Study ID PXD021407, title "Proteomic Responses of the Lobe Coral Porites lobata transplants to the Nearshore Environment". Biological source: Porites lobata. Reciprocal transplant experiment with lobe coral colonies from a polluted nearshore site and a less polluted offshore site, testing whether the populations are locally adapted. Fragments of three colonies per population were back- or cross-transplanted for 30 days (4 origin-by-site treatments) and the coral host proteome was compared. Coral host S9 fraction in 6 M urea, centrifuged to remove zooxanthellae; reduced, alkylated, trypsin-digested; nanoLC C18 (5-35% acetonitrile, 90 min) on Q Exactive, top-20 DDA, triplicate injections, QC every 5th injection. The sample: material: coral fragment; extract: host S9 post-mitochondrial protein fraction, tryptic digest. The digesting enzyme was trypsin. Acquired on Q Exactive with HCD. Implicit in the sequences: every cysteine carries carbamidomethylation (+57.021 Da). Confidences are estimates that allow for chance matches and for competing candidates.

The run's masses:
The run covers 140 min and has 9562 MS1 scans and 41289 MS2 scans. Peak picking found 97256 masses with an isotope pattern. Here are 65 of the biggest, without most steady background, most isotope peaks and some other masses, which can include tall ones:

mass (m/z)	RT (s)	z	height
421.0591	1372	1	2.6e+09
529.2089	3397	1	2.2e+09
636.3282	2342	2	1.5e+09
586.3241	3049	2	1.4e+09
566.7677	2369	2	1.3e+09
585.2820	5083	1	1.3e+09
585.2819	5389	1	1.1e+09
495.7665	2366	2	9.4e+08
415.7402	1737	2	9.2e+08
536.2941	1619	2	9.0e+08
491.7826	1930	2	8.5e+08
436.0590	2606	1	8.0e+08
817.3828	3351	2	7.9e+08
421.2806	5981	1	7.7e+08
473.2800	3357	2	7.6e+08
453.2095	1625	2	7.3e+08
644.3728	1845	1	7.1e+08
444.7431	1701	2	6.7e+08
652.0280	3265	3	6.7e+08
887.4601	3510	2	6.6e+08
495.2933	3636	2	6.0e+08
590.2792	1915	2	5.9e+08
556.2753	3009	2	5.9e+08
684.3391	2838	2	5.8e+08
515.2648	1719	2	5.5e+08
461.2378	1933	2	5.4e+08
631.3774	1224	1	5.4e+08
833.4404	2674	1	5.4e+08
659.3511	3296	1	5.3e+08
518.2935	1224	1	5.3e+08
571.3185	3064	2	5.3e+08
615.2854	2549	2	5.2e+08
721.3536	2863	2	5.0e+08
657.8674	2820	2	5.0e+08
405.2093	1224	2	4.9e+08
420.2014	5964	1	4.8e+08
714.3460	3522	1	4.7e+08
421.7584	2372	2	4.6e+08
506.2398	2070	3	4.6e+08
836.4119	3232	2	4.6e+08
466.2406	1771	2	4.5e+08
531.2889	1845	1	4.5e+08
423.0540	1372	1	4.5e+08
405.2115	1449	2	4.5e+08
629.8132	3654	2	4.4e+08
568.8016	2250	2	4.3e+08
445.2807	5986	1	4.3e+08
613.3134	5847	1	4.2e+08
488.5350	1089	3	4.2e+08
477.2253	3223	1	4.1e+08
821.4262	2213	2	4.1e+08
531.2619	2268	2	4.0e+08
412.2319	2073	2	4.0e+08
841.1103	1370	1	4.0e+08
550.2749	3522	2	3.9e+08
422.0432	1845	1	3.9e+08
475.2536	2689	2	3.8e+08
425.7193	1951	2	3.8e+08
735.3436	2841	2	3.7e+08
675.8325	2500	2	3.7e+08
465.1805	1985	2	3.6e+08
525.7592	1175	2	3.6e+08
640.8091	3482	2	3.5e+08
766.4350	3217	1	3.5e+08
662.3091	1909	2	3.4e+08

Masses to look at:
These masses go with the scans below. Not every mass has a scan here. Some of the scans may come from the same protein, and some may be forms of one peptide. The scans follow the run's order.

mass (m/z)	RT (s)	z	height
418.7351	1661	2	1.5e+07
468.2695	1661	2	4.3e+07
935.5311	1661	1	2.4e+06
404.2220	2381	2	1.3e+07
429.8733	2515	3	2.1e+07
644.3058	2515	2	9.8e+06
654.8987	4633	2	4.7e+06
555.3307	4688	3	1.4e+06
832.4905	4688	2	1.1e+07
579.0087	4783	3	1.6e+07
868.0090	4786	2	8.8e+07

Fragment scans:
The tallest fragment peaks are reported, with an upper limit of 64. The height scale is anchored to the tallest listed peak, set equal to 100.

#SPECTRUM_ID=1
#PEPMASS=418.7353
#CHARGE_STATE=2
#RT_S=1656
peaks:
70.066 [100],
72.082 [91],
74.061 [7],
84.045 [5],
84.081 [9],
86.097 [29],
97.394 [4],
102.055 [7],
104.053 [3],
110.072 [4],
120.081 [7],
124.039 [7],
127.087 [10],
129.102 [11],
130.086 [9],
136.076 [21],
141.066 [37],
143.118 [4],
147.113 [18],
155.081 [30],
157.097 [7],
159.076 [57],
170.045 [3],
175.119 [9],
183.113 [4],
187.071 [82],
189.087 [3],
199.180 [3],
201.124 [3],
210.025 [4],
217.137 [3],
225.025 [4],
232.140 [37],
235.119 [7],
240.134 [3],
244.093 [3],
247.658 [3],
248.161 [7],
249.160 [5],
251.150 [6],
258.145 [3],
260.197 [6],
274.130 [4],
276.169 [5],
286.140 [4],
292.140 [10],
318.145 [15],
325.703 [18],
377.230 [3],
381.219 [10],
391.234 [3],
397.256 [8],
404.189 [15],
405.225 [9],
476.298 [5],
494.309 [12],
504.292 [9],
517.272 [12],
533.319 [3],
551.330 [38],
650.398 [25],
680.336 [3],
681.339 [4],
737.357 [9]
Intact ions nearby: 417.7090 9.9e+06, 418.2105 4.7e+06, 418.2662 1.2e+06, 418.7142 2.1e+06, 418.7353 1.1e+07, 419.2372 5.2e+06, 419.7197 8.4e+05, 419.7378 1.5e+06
Match: GEVGPHLK [secure, 99%]
Protein: H15 domain-containing protein (PLOB_00026455, A0ABN8RVM5)
Ions assigned:
y1 +K 147.113
y2 +L 260.197
y3 +H 397.256
y4 +P 494.309
y4++ 247.658
y5 +G 551.330
y5++ 276.169
y6 +V 650.398
y6++ 325.703
b2 +GE 187.071
b3 +V 286.140
y1-H2O 129.102
y1-NH3 130.086
y4-H2O 476.298
y7-H2O++ 381.219
a2 159.076
a3 258.145
int(GP-CO) 127.087
int(GP) 155.081
int(VG) 157.097
int(PH) 235.119
int(HL) 251.150
int(GPH) 292.140
int(GPHL) 405.225
imm P 70.066
imm V 72.082
imm E-H2O 84.045
imm K-NH3 84.081
imm L/I 86.097
imm E 102.055
imm H 110.072

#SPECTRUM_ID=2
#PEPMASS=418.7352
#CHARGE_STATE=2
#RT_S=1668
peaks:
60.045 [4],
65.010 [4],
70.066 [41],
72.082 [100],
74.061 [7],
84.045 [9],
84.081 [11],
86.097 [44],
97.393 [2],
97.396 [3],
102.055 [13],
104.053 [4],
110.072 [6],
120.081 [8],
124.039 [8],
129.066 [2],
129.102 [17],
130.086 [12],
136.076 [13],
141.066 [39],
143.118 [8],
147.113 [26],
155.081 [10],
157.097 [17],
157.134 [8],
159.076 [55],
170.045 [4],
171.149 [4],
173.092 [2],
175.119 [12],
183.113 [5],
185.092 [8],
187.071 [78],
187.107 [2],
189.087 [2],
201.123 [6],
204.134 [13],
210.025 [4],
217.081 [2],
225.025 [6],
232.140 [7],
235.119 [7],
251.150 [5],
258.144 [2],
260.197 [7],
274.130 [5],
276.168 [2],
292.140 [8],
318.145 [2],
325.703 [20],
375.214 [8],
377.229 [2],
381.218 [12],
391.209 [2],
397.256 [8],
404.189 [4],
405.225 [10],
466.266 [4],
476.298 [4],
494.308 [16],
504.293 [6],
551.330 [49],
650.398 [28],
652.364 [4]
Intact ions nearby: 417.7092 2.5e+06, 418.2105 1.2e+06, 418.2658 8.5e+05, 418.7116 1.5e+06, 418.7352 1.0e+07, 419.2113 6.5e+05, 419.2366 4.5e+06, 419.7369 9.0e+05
The same precursor as scan 1 and at about the same time. The peaks in common include that scan's y1, y2, y3, y4, y5, y5++, y6 and y6++.
Match: GEVGPHLK [secure, 99%]
Protein: H15 domain-containing protein (PLOB_00026455, A0ABN8RVM5)
Ions assigned:
y1 +K 147.113
y2 +L 260.197
y3 +H 397.256
y4 +P 494.308
y5 +G 551.330
y5++ 276.168
y6 +V 650.398
y6++ 325.703
b2 +GE 187.071
y1-H2O 129.102
y1-NH3 130.086
y4-H2O 476.298
y7-H2O++ 381.218
a2 159.076
a3 258.144
int(GP) 155.081
int(VG) 157.097
int(PH) 235.119
int(HL) 251.150
int(GPH) 292.140
int(VGPH) 391.209
int(GPHL) 405.225
imm P 70.066
imm V 72.082
imm E-H2O 84.045
imm K-NH3 84.081
imm L/I 86.097
imm E 102.055
imm H 110.072

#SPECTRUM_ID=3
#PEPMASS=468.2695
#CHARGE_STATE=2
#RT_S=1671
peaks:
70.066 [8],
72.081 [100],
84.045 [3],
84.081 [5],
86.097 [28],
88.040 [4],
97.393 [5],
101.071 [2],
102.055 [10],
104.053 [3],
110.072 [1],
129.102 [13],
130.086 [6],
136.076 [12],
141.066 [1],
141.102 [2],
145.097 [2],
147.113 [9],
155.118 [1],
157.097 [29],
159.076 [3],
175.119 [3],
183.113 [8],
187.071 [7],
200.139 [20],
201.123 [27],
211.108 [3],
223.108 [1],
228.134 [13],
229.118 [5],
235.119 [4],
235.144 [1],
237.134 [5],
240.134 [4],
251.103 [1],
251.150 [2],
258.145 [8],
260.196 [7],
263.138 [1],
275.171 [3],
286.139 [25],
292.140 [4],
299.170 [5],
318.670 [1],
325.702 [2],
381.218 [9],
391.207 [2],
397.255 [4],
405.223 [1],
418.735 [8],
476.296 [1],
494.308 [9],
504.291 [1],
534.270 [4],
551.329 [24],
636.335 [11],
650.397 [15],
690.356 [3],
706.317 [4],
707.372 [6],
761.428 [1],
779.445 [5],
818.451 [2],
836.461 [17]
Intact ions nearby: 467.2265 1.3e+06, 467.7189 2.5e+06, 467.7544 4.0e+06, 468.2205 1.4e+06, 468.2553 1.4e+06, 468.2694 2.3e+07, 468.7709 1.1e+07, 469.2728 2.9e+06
Relative to scan 1, the neutral mass is about 99.07 Da heavier. The two peak together, so the shorter may have broken off the longer in the ion source. Shared peaks include scan 1's y1, y2, y3, y4, y5, y6 and y6++. Shifted by that mass: that scan's b2 to 286.139 (b3 here).
Match: VGEVGPHLK [secure, 99%]
Protein: H15 domain-containing protein (PLOB_00026455, A0ABN8RVM5)
Ions assigned:
y1 +K 147.113
y2 +L 260.196
y3 +H 397.255
y4 +P 494.308
y5 +G 551.329
y6 +V 650.397
y6++ 325.702
y7 +E 779.445
y8 +G 836.461
y8++ 418.735
b2 +VG 157.097
b3 +E 286.139
y1-NH3 130.086
y4-H2O 476.296
y7-H2O 761.428
y7-H2O++ 381.218
y8-H2O 818.451
a2 129.102
a3 258.145
int(GE-CO) 159.076
int(GE) 187.071
int(EV-CO) 201.123
int(EV-H2O) 211.108
int(EV) 229.118
int(PH) 235.119
int(HL) 251.150
int(GPH) 292.140
int(VGPH) 391.207
int(GPHL) 405.223
imm P 70.066
imm V 72.081
imm E-H2O 84.045
imm K-NH3 84.081
imm L/I 86.097
imm E 102.055
imm H 110.072

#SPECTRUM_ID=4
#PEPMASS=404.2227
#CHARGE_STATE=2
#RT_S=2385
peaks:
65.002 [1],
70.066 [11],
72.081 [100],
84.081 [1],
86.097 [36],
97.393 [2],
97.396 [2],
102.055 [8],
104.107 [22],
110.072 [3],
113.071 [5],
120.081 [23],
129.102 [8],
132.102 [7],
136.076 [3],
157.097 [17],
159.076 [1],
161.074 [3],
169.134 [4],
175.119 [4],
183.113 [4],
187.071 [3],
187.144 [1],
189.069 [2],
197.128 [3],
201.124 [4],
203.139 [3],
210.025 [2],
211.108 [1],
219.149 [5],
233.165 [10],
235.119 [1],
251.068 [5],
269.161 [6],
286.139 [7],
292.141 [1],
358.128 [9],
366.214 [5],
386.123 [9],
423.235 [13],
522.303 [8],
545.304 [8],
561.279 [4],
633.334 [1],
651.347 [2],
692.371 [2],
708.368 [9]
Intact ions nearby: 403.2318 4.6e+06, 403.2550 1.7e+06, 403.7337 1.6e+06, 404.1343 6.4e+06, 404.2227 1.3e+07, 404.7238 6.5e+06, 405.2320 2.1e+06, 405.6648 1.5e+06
Against scan 3, the neutral mass is about 128.09 Da lighter. Shared peaks include scan 3's b2 and b3. Shifted by that mass: that scan's y2 to 132.102 (y1 here), y3 to 269.161 (y2 here), y4 to 366.214 (y3 here), y5 to 423.235 (y4 here), y6 to 522.303 (y5 here).
Match: VGEVGPHL [secure, 99%]
Protein: H15 domain-containing protein (PLOB_00026455, A0ABN8RVM5)
Ions assigned:
y1 +L 132.102
y2 +H 269.161
y3 +P 366.214
y4 +G 423.235
y5 +V 522.303
y6 +E 651.347
y7 +G 708.368
b2 +VG 157.097
b3 +E 286.139
y6-H2O 633.334
a2 129.102
int(GE-CO) 159.076
int(GE) 187.071
int(PH) 235.119
int(GPH) 292.141
imm P 70.066
imm V 72.081
imm L/I 86.097
imm E 102.055
imm H 110.072

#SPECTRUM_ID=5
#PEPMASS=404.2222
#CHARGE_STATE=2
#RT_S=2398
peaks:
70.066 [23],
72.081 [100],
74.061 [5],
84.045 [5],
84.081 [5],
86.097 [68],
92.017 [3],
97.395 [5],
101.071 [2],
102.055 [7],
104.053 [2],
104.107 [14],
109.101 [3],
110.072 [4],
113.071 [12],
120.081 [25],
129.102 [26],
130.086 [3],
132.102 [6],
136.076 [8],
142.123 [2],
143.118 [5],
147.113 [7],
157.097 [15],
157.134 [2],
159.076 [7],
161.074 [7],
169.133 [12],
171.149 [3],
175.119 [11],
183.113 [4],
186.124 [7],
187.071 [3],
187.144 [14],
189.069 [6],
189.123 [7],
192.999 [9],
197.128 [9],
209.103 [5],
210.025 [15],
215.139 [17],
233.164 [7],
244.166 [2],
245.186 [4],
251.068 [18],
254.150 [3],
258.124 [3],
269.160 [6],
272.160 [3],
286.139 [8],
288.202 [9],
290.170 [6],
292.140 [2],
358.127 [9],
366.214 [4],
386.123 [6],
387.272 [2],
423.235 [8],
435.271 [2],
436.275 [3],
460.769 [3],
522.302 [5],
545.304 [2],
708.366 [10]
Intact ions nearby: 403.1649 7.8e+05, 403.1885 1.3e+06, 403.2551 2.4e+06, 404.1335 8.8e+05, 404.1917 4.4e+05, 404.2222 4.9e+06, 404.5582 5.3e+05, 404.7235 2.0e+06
The same precursor as scan 4 and at about the same time. Shared peaks include scan 4's b2, b3, y1, y2, y3, y4, y5 and y7.
Match: VGEVGPHL [probable, 95%]
Protein: H15 domain-containing protein (PLOB_00026455, A0ABN8RVM5)
Ions assigned:
y1 +L 132.102
y2 +H 269.160
y3 +P 366.214
y4 +G 423.235
y5 +V 522.302
y7 +GE 708.366
b2 +VG 157.097
b3 +E 286.139
a2 129.102
int(GE-CO) 159.076
int(GE) 187.071
int(VGP) 254.150
int(GPH) 292.140
imm P 70.066
imm V 72.081
imm E-H2O 84.045
imm L/I 86.097
imm E 102.055
imm H 110.072

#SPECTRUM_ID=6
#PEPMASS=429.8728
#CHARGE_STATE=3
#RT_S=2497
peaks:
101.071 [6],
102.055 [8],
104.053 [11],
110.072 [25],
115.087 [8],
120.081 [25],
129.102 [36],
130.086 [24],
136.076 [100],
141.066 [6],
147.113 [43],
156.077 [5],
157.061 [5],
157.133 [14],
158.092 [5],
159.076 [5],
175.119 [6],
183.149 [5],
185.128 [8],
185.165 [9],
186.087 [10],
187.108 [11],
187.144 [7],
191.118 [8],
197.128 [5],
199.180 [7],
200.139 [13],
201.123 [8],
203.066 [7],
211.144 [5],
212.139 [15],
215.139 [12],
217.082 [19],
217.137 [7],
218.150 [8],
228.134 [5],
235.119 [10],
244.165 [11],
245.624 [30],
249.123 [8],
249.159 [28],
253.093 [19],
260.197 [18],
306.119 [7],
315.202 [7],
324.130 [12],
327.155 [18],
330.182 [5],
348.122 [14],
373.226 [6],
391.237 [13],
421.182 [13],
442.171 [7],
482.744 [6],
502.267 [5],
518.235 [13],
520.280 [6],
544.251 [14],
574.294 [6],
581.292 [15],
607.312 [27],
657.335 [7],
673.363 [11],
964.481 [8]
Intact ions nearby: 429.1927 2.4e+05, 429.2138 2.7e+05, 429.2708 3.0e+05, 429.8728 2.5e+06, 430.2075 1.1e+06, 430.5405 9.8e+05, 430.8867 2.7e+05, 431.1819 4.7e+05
Match: ADHPPYSEMIK [secure, 99%]
Protein: H15 domain-containing protein (PLOB_00026455, A0ABN8RVM5)
Ions assigned:
y1 +K 147.113
y2 +I 260.197
y3 +M 391.237
y4 +E 520.280
y5 +S 607.312
y8 +PPY 964.481
y8++ 482.744
b3 +ADH 324.130
b4 +P 421.182
b5 +P 518.235
y1-H2O 129.102
y1-NH3 130.086
y3-H2O 373.226
y4-H2O 502.267
b3-H2O 306.119
a2 159.076
int(SEM) 348.122
imm E 102.055
imm M 104.053
imm H 110.072
imm Y 136.076

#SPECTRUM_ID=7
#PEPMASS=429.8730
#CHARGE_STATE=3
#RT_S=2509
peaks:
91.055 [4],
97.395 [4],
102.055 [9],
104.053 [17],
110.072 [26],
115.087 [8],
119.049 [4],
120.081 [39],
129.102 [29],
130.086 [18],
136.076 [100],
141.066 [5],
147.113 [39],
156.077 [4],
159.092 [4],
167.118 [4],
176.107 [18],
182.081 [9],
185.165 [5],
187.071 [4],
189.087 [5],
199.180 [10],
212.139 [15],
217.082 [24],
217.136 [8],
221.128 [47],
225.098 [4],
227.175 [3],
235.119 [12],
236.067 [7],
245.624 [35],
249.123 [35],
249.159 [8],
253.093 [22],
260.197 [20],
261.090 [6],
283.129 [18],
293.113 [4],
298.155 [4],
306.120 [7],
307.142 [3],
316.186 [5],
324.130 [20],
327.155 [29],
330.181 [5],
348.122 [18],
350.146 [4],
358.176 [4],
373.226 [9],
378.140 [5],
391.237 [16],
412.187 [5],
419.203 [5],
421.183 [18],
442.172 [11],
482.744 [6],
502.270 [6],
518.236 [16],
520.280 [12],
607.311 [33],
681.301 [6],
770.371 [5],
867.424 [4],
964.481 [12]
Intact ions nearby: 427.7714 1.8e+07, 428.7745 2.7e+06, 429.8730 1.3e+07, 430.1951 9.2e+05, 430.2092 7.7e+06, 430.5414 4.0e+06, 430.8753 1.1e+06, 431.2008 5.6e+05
The same precursor as scan 6 and at about the same time. Recurring here: that scan's b5, y1, y2, y3, y4, y5, y8 and y8++.
Match: ADHPPYSEMIK [secure, 99%]
Protein: H15 domain-containing protein (PLOB_00026455, A0ABN8RVM5)
Ions assigned:
y1 +K 147.113
y2 +I 260.197
y3 +M 391.237
y4 +E 520.280
y5 +S 607.311
y6 +Y 770.371
y7 +P 867.424
y8 +P 964.481
y8++ 482.744
b2 +AD 187.071
b3 +H 324.130
b4 +P 421.183
b5 +P 518.236
b6 +Y 681.301
y1-H2O 129.102
y1-NH3 130.086
y3-H2O 373.226
y4-H2O 502.270
b3-H2O 306.120
int(SE-CO) 189.087
int(SE) 217.082
int(DH-CO) 225.098
int(HP) 235.119
int(DH) 253.093
int(EM) 261.090
int(SEM) 348.122
int(DHP) 350.146
int(PPY) 358.176
imm E 102.055
imm M 104.053
imm H 110.072
imm Y 136.076

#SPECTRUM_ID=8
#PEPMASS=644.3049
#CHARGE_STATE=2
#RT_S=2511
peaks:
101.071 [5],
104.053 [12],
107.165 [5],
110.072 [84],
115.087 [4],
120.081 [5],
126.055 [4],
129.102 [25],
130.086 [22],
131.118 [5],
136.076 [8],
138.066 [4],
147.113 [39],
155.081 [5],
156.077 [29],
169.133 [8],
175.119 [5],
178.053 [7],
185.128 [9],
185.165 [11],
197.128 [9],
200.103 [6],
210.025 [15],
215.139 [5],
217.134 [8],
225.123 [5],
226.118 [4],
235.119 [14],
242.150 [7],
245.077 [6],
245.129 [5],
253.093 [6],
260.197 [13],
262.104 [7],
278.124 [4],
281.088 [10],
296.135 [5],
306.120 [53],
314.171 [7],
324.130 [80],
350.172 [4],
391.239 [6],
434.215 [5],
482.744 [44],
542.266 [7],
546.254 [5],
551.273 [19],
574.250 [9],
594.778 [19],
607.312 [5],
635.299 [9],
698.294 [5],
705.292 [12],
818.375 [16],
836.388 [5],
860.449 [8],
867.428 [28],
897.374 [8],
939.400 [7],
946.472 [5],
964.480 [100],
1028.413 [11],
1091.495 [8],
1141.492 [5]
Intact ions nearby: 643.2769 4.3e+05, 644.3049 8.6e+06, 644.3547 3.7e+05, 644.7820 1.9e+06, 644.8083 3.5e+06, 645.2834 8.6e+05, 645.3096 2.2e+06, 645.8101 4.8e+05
Same neutral mass as scan 6, in a different charge state and at about the same time. Shared peaks include that scan's b3, y1, y2, y3, y5, y8 and y8++.
Match: ADHPPYSEMIK [secure, 99%]
Protein: H15 domain-containing protein (PLOB_00026455, A0ABN8RVM5)
Ions assigned:
y1 +K 147.113
y2 +I 260.197
y3 +M 391.239
y5 +SE 607.312
y7 +PY 867.428
y7++ 434.215
y8 +P 964.480
y8++ 482.744
y9++ +H 551.273
b3 +ADH 324.130
b8 897.374
b9 +M 1028.413
b10 +I 1141.492
y1-H2O 129.102
y1-NH3 130.086
y8-H2O 946.472
y9-H2O++ 542.266
b3-H2O 306.120
a3 296.135
prec-H2O++ 635.299
int(HP) 235.119
int(DH) 253.093
int(PPYSE) 574.250
int(PPYSEM) 705.292
imm M 104.053
imm H 110.072
imm Y 136.076

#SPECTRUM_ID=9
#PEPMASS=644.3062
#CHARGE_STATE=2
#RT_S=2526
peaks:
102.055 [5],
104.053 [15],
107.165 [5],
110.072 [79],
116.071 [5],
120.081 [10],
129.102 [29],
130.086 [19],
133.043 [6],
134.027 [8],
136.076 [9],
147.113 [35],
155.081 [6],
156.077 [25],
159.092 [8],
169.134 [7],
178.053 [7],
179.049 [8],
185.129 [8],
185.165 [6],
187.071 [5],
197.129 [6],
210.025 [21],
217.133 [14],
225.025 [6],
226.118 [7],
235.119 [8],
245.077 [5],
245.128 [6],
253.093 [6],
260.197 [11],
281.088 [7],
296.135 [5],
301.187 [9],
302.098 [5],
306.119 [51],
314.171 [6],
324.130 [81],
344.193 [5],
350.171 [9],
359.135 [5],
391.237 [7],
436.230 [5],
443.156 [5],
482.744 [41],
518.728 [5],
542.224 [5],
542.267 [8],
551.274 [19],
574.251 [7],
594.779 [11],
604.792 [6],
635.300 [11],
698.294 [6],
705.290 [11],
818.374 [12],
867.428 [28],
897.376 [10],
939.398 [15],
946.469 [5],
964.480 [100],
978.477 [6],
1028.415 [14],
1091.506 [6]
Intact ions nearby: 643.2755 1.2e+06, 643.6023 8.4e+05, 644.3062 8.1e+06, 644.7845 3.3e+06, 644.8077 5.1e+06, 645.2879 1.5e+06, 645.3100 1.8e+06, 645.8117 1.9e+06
The same neutral mass as scan 7, in a different charge state and at about the same time. Shared peaks include scan 7's b2, b3, y1, y2, y3, y7, y8 and y8++.
Match: ADHPPYSEMIK [secure, 99%]
Protein: H15 domain-containing protein (PLOB_00026455, A0ABN8RVM5)
Ions assigned:
y1 +K 147.113
y2 +I 260.197
y3 +M 391.237
y7 867.428
y8 +P 964.480
y8++ 482.744
y9++ +H 551.274
b2 +AD 187.071
b3 +H 324.130
b8 897.376
b9 +M 1028.415
y1-H2O 129.102
y1-NH3 130.086
y8-H2O 946.469
y9-H2O++ 542.267
b3-H2O 306.119
a3 296.135
prec-H2O++ 635.300
int(HP) 235.119
int(DH) 253.093
int(PPYSE) 574.251
int(PPYSEM) 705.290
imm E 102.055
imm M 104.053
imm H 110.072
imm Y 136.076

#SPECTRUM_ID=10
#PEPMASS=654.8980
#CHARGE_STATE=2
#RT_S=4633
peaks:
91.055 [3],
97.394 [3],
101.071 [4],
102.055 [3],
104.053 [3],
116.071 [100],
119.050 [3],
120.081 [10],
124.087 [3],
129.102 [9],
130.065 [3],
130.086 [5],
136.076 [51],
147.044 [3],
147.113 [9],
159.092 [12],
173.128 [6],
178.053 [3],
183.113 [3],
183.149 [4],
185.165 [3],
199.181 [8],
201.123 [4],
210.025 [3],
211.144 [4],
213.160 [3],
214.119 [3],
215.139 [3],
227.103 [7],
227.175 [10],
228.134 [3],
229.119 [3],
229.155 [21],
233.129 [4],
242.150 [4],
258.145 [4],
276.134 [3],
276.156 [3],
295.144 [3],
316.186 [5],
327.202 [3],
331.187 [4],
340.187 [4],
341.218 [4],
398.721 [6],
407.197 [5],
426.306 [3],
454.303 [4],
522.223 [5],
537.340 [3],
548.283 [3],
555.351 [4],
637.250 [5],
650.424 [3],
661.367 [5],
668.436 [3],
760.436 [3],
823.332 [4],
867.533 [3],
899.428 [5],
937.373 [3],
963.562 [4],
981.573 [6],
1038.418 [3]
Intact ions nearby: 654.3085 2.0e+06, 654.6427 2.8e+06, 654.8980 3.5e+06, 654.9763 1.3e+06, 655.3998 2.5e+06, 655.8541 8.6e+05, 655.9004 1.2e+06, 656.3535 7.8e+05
Match: LLAGVTIAQGGVLP [secure, 99%]
Protein: H15 domain-containing protein (PLOB_00026455, A0ABN8RVM5)
Ions assigned:
y1 +P 116.071
y2 +L 229.155
b2 +LL 227.175
b5 +AGV 454.303
b6 +T 555.351
b7 +I 668.436
b9 +AQ 867.533
b11 +GG 981.573
y2-H2O 211.144
b6-H2O 537.340
b7-H2O 650.424
b11-H2O 963.562
a2 199.181
a5 426.306
int(GGV) 214.119
int(AGV) 228.134
int(LAG) 242.150
int(GVT) 258.145
int(GGVL) 327.202
int(LAGV) 341.218
imm Q 101.071

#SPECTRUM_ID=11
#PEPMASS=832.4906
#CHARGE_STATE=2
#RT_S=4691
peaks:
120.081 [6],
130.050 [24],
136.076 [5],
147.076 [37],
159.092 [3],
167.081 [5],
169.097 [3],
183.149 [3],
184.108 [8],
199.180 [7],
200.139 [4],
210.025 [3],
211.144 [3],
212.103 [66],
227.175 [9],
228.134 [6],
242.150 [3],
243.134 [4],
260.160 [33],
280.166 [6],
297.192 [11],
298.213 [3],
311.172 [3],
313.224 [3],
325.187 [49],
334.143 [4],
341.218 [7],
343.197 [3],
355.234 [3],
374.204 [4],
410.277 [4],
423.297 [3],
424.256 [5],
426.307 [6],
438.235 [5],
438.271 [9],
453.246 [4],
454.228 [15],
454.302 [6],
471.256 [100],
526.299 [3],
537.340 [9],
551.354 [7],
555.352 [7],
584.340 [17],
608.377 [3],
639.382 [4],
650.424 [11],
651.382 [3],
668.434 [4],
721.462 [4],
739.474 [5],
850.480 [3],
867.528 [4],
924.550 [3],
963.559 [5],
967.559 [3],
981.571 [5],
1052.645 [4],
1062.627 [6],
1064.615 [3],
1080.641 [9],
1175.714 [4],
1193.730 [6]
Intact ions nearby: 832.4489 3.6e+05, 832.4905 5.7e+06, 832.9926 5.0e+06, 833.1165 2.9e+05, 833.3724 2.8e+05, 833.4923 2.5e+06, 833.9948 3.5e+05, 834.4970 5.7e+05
Against scan 10, this peptide measures about 355.19 Da heavier. The peaks in common include scan 10's b2, b5, b6, b7, b9 and b11. Moved by the same mass: scan 10's y1 to 471.256 (y4 here), y2 to 584.340 (y5 here).
Match: LLAGVTIAQGGVLPNIQ [secure, 99%]
Protein: H15 domain-containing protein (PLOB_00026455, A0ABN8RVM5)
Ions assigned:
y1 +Q 147.076
y2 +I 260.160
y3 +N 374.204
y4 +P 471.256
y5 +L 584.340
b2 +LL 227.175
b3 +A 298.213
b4 +G 355.234
b5 +V 454.302
b6 +T 555.352
b7 +I 668.434
b8 +A 739.474
b9 +Q 867.528
b10 +G 924.550
b11 +G 981.571
b12 +V 1080.641
b13 +L 1193.730
y1-NH3 130.050
y2-H2O 242.150
y2-NH3 243.134
y4-H2O 453.246
y4-NH3 454.228
b6-H2O 537.340
b7-H2O 650.424
b8-H2O 721.462
b11-H2O 963.559
b12-H2O 1062.627
b13-H2O 1175.714
a2 199.180
a5 426.307
a12 1052.645
int(LP-CO) 183.149
int(PN-CO) 184.108
int(NI-CO) 200.139
int(LP) 211.144
int(PN) 212.103
int(NI) 228.134
int(LPN) 325.187
int(LAGV) 341.218
int(VLPN) 424.256
int(LPNI) 438.271

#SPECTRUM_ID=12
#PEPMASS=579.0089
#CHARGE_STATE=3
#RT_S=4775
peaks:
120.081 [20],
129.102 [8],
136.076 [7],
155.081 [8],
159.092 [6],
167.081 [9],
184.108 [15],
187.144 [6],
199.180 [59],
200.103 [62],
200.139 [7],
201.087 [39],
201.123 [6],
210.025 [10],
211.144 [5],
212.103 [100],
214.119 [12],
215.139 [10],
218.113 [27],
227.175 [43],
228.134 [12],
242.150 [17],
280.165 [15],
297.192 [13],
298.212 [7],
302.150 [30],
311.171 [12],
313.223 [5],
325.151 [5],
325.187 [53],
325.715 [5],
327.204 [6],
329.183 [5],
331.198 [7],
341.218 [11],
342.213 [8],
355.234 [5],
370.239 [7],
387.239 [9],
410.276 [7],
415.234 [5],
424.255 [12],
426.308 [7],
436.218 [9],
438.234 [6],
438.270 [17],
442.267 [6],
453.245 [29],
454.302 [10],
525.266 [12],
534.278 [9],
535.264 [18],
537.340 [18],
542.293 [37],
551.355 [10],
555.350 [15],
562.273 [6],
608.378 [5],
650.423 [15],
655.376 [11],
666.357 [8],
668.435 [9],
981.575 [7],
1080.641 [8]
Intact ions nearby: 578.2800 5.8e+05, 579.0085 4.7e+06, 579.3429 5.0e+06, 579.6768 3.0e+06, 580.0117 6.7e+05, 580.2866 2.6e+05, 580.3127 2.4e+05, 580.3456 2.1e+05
Compared with scan 11, this peptide measures about 71.04 Da heavier. Recurring here: that scan's b2, b3, b4, b5, b6, b7, b11 and b12. Moved by the same mass: scan 11's y1 to 218.113 (y2 here), y2 to 331.198 (y3 here), y4 to 542.293 (y5 here), y5 to 655.376 (y6 here).
Match: LLAGVTIAQGGVLPNIQA [secure, 99%]
Protein: H15 domain-containing protein (PLOB_00026455, A0ABN8RVM5)
Ions assigned:
y2 +QA 218.113
y3 +I 331.198
y5 +PN 542.293
y6 +L 655.376
b2 +LL 227.175
b3 +A 298.212
b4 +G 355.234
b5 +V 454.302
b6 +T 555.350
b7 +I 668.435
b11 981.575
b12 +V 1080.641
y2-H2O 200.103
y2-NH3 201.087
y5-NH3 525.266
b6-H2O 537.340
b7-H2O 650.423
a2 199.180
a5 426.308
int(GGV) 214.119
int(AGV) 228.134
int(LAG) 242.150
int(LPN) 325.187
int(GGVL) 327.204
int(AGVT) 329.183
int(LAGV) 341.218
int(VLPN) 424.255
int(LPNI) 438.270
int(PNIQ) 453.245

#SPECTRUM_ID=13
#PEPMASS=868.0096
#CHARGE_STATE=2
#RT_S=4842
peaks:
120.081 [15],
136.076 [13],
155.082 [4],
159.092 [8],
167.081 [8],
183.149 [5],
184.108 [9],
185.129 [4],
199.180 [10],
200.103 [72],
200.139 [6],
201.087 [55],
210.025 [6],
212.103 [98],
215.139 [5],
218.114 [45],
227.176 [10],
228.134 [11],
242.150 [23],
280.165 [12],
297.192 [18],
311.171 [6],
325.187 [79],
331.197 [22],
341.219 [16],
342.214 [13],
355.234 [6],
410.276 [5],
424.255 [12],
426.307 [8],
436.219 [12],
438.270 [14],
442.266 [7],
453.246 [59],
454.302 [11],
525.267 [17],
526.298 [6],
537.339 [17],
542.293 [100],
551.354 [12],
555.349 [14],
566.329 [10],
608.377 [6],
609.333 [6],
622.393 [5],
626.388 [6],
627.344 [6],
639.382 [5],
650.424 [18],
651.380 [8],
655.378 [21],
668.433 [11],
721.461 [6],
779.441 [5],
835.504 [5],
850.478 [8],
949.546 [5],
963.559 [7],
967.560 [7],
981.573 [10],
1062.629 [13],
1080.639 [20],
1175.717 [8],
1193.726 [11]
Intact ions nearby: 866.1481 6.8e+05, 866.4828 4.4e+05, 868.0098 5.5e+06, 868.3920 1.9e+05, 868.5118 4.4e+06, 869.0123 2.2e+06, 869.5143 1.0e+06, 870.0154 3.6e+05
Same neutral mass as scan 12, in a different charge state. Recurring here: that scan's b6, b7, b11, b12, y2, y3, y5 and y6.
Match: LLAGVTIAQGGVLPNIQA [secure, 99%]
Protein: H15 domain-containing protein (PLOB_00026455, A0ABN8RVM5)
Ions assigned:
y2 +QA 218.114
y3 +I 331.197
y5 +PN 542.293
y6 +L 655.378
b2 +LL 227.176
b4 +AG 355.234
b5 +V 454.302
b6 +T 555.349
b7 +I 668.433
b11 981.573
b12 +V 1080.639
b13 +L 1193.726
y2-H2O 200.103
y2-NH3 201.087
y5-NH3 525.267
b6-H2O 537.339
b7-H2O 650.424
b8-H2O 721.461
b11-H2O 963.559
b12-H2O 1062.629
b13-H2O 1175.717
a2 199.180
a5 426.307
int(PN-CO) 184.108
int(LA) 185.129
int(NI-CO) 200.139
int(PN) 212.103
int(TI) 215.139
int(NI) 228.134
int(IQ) 242.150
int(LPN) 325.187
int(LAGV) 341.219
int(VLPN) 424.255
int(LPNI) 438.270
int(PNIQ) 453.246

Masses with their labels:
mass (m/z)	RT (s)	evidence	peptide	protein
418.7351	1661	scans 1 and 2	GEVGPHLK	H15 domain-containing protein (A0ABN8RVM5)
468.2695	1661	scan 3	VGEVGPHLK	H15 domain-containing protein (A0ABN8RVM5)
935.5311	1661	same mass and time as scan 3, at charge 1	VGEVGPHLK	H15 domain-containing protein (A0ABN8RVM5)
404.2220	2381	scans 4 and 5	VGEVGPHL	H15 domain-containing protein (A0ABN8RVM5)
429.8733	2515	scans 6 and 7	ADHPPYSEMIK	H15 domain-containing protein (A0ABN8RVM5)
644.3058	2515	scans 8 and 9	ADHPPYSEMIK	H15 domain-containing protein (A0ABN8RVM5)
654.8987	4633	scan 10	LLAGVTIAQGGVLP	H15 domain-containing protein (A0ABN8RVM5)
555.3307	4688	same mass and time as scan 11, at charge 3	LLAGVTIAQGGVLPNIQ	H15 domain-containing protein (A0ABN8RVM5)
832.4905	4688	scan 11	LLAGVTIAQGGVLPNIQ	H15 domain-containing protein (A0ABN8RVM5)
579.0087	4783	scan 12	LLAGVTIAQGGVLPNIQA	H15 domain-containing protein (A0ABN8RVM5)
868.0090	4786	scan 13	LLAGVTIAQGGVLPNIQA	H15 domain-containing protein (A0ABN8RVM5)

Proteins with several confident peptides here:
- Scans 1, 2, 3, 4, 5, 6, 7, 8, 9, 10, 11, 12 and 13: 7 peptides of H15 domain-containing protein (PLOB_00026455, A0ABN8RVM5). These scans cover residues 227-244, 410-420 and 447-455 of its 577 residues.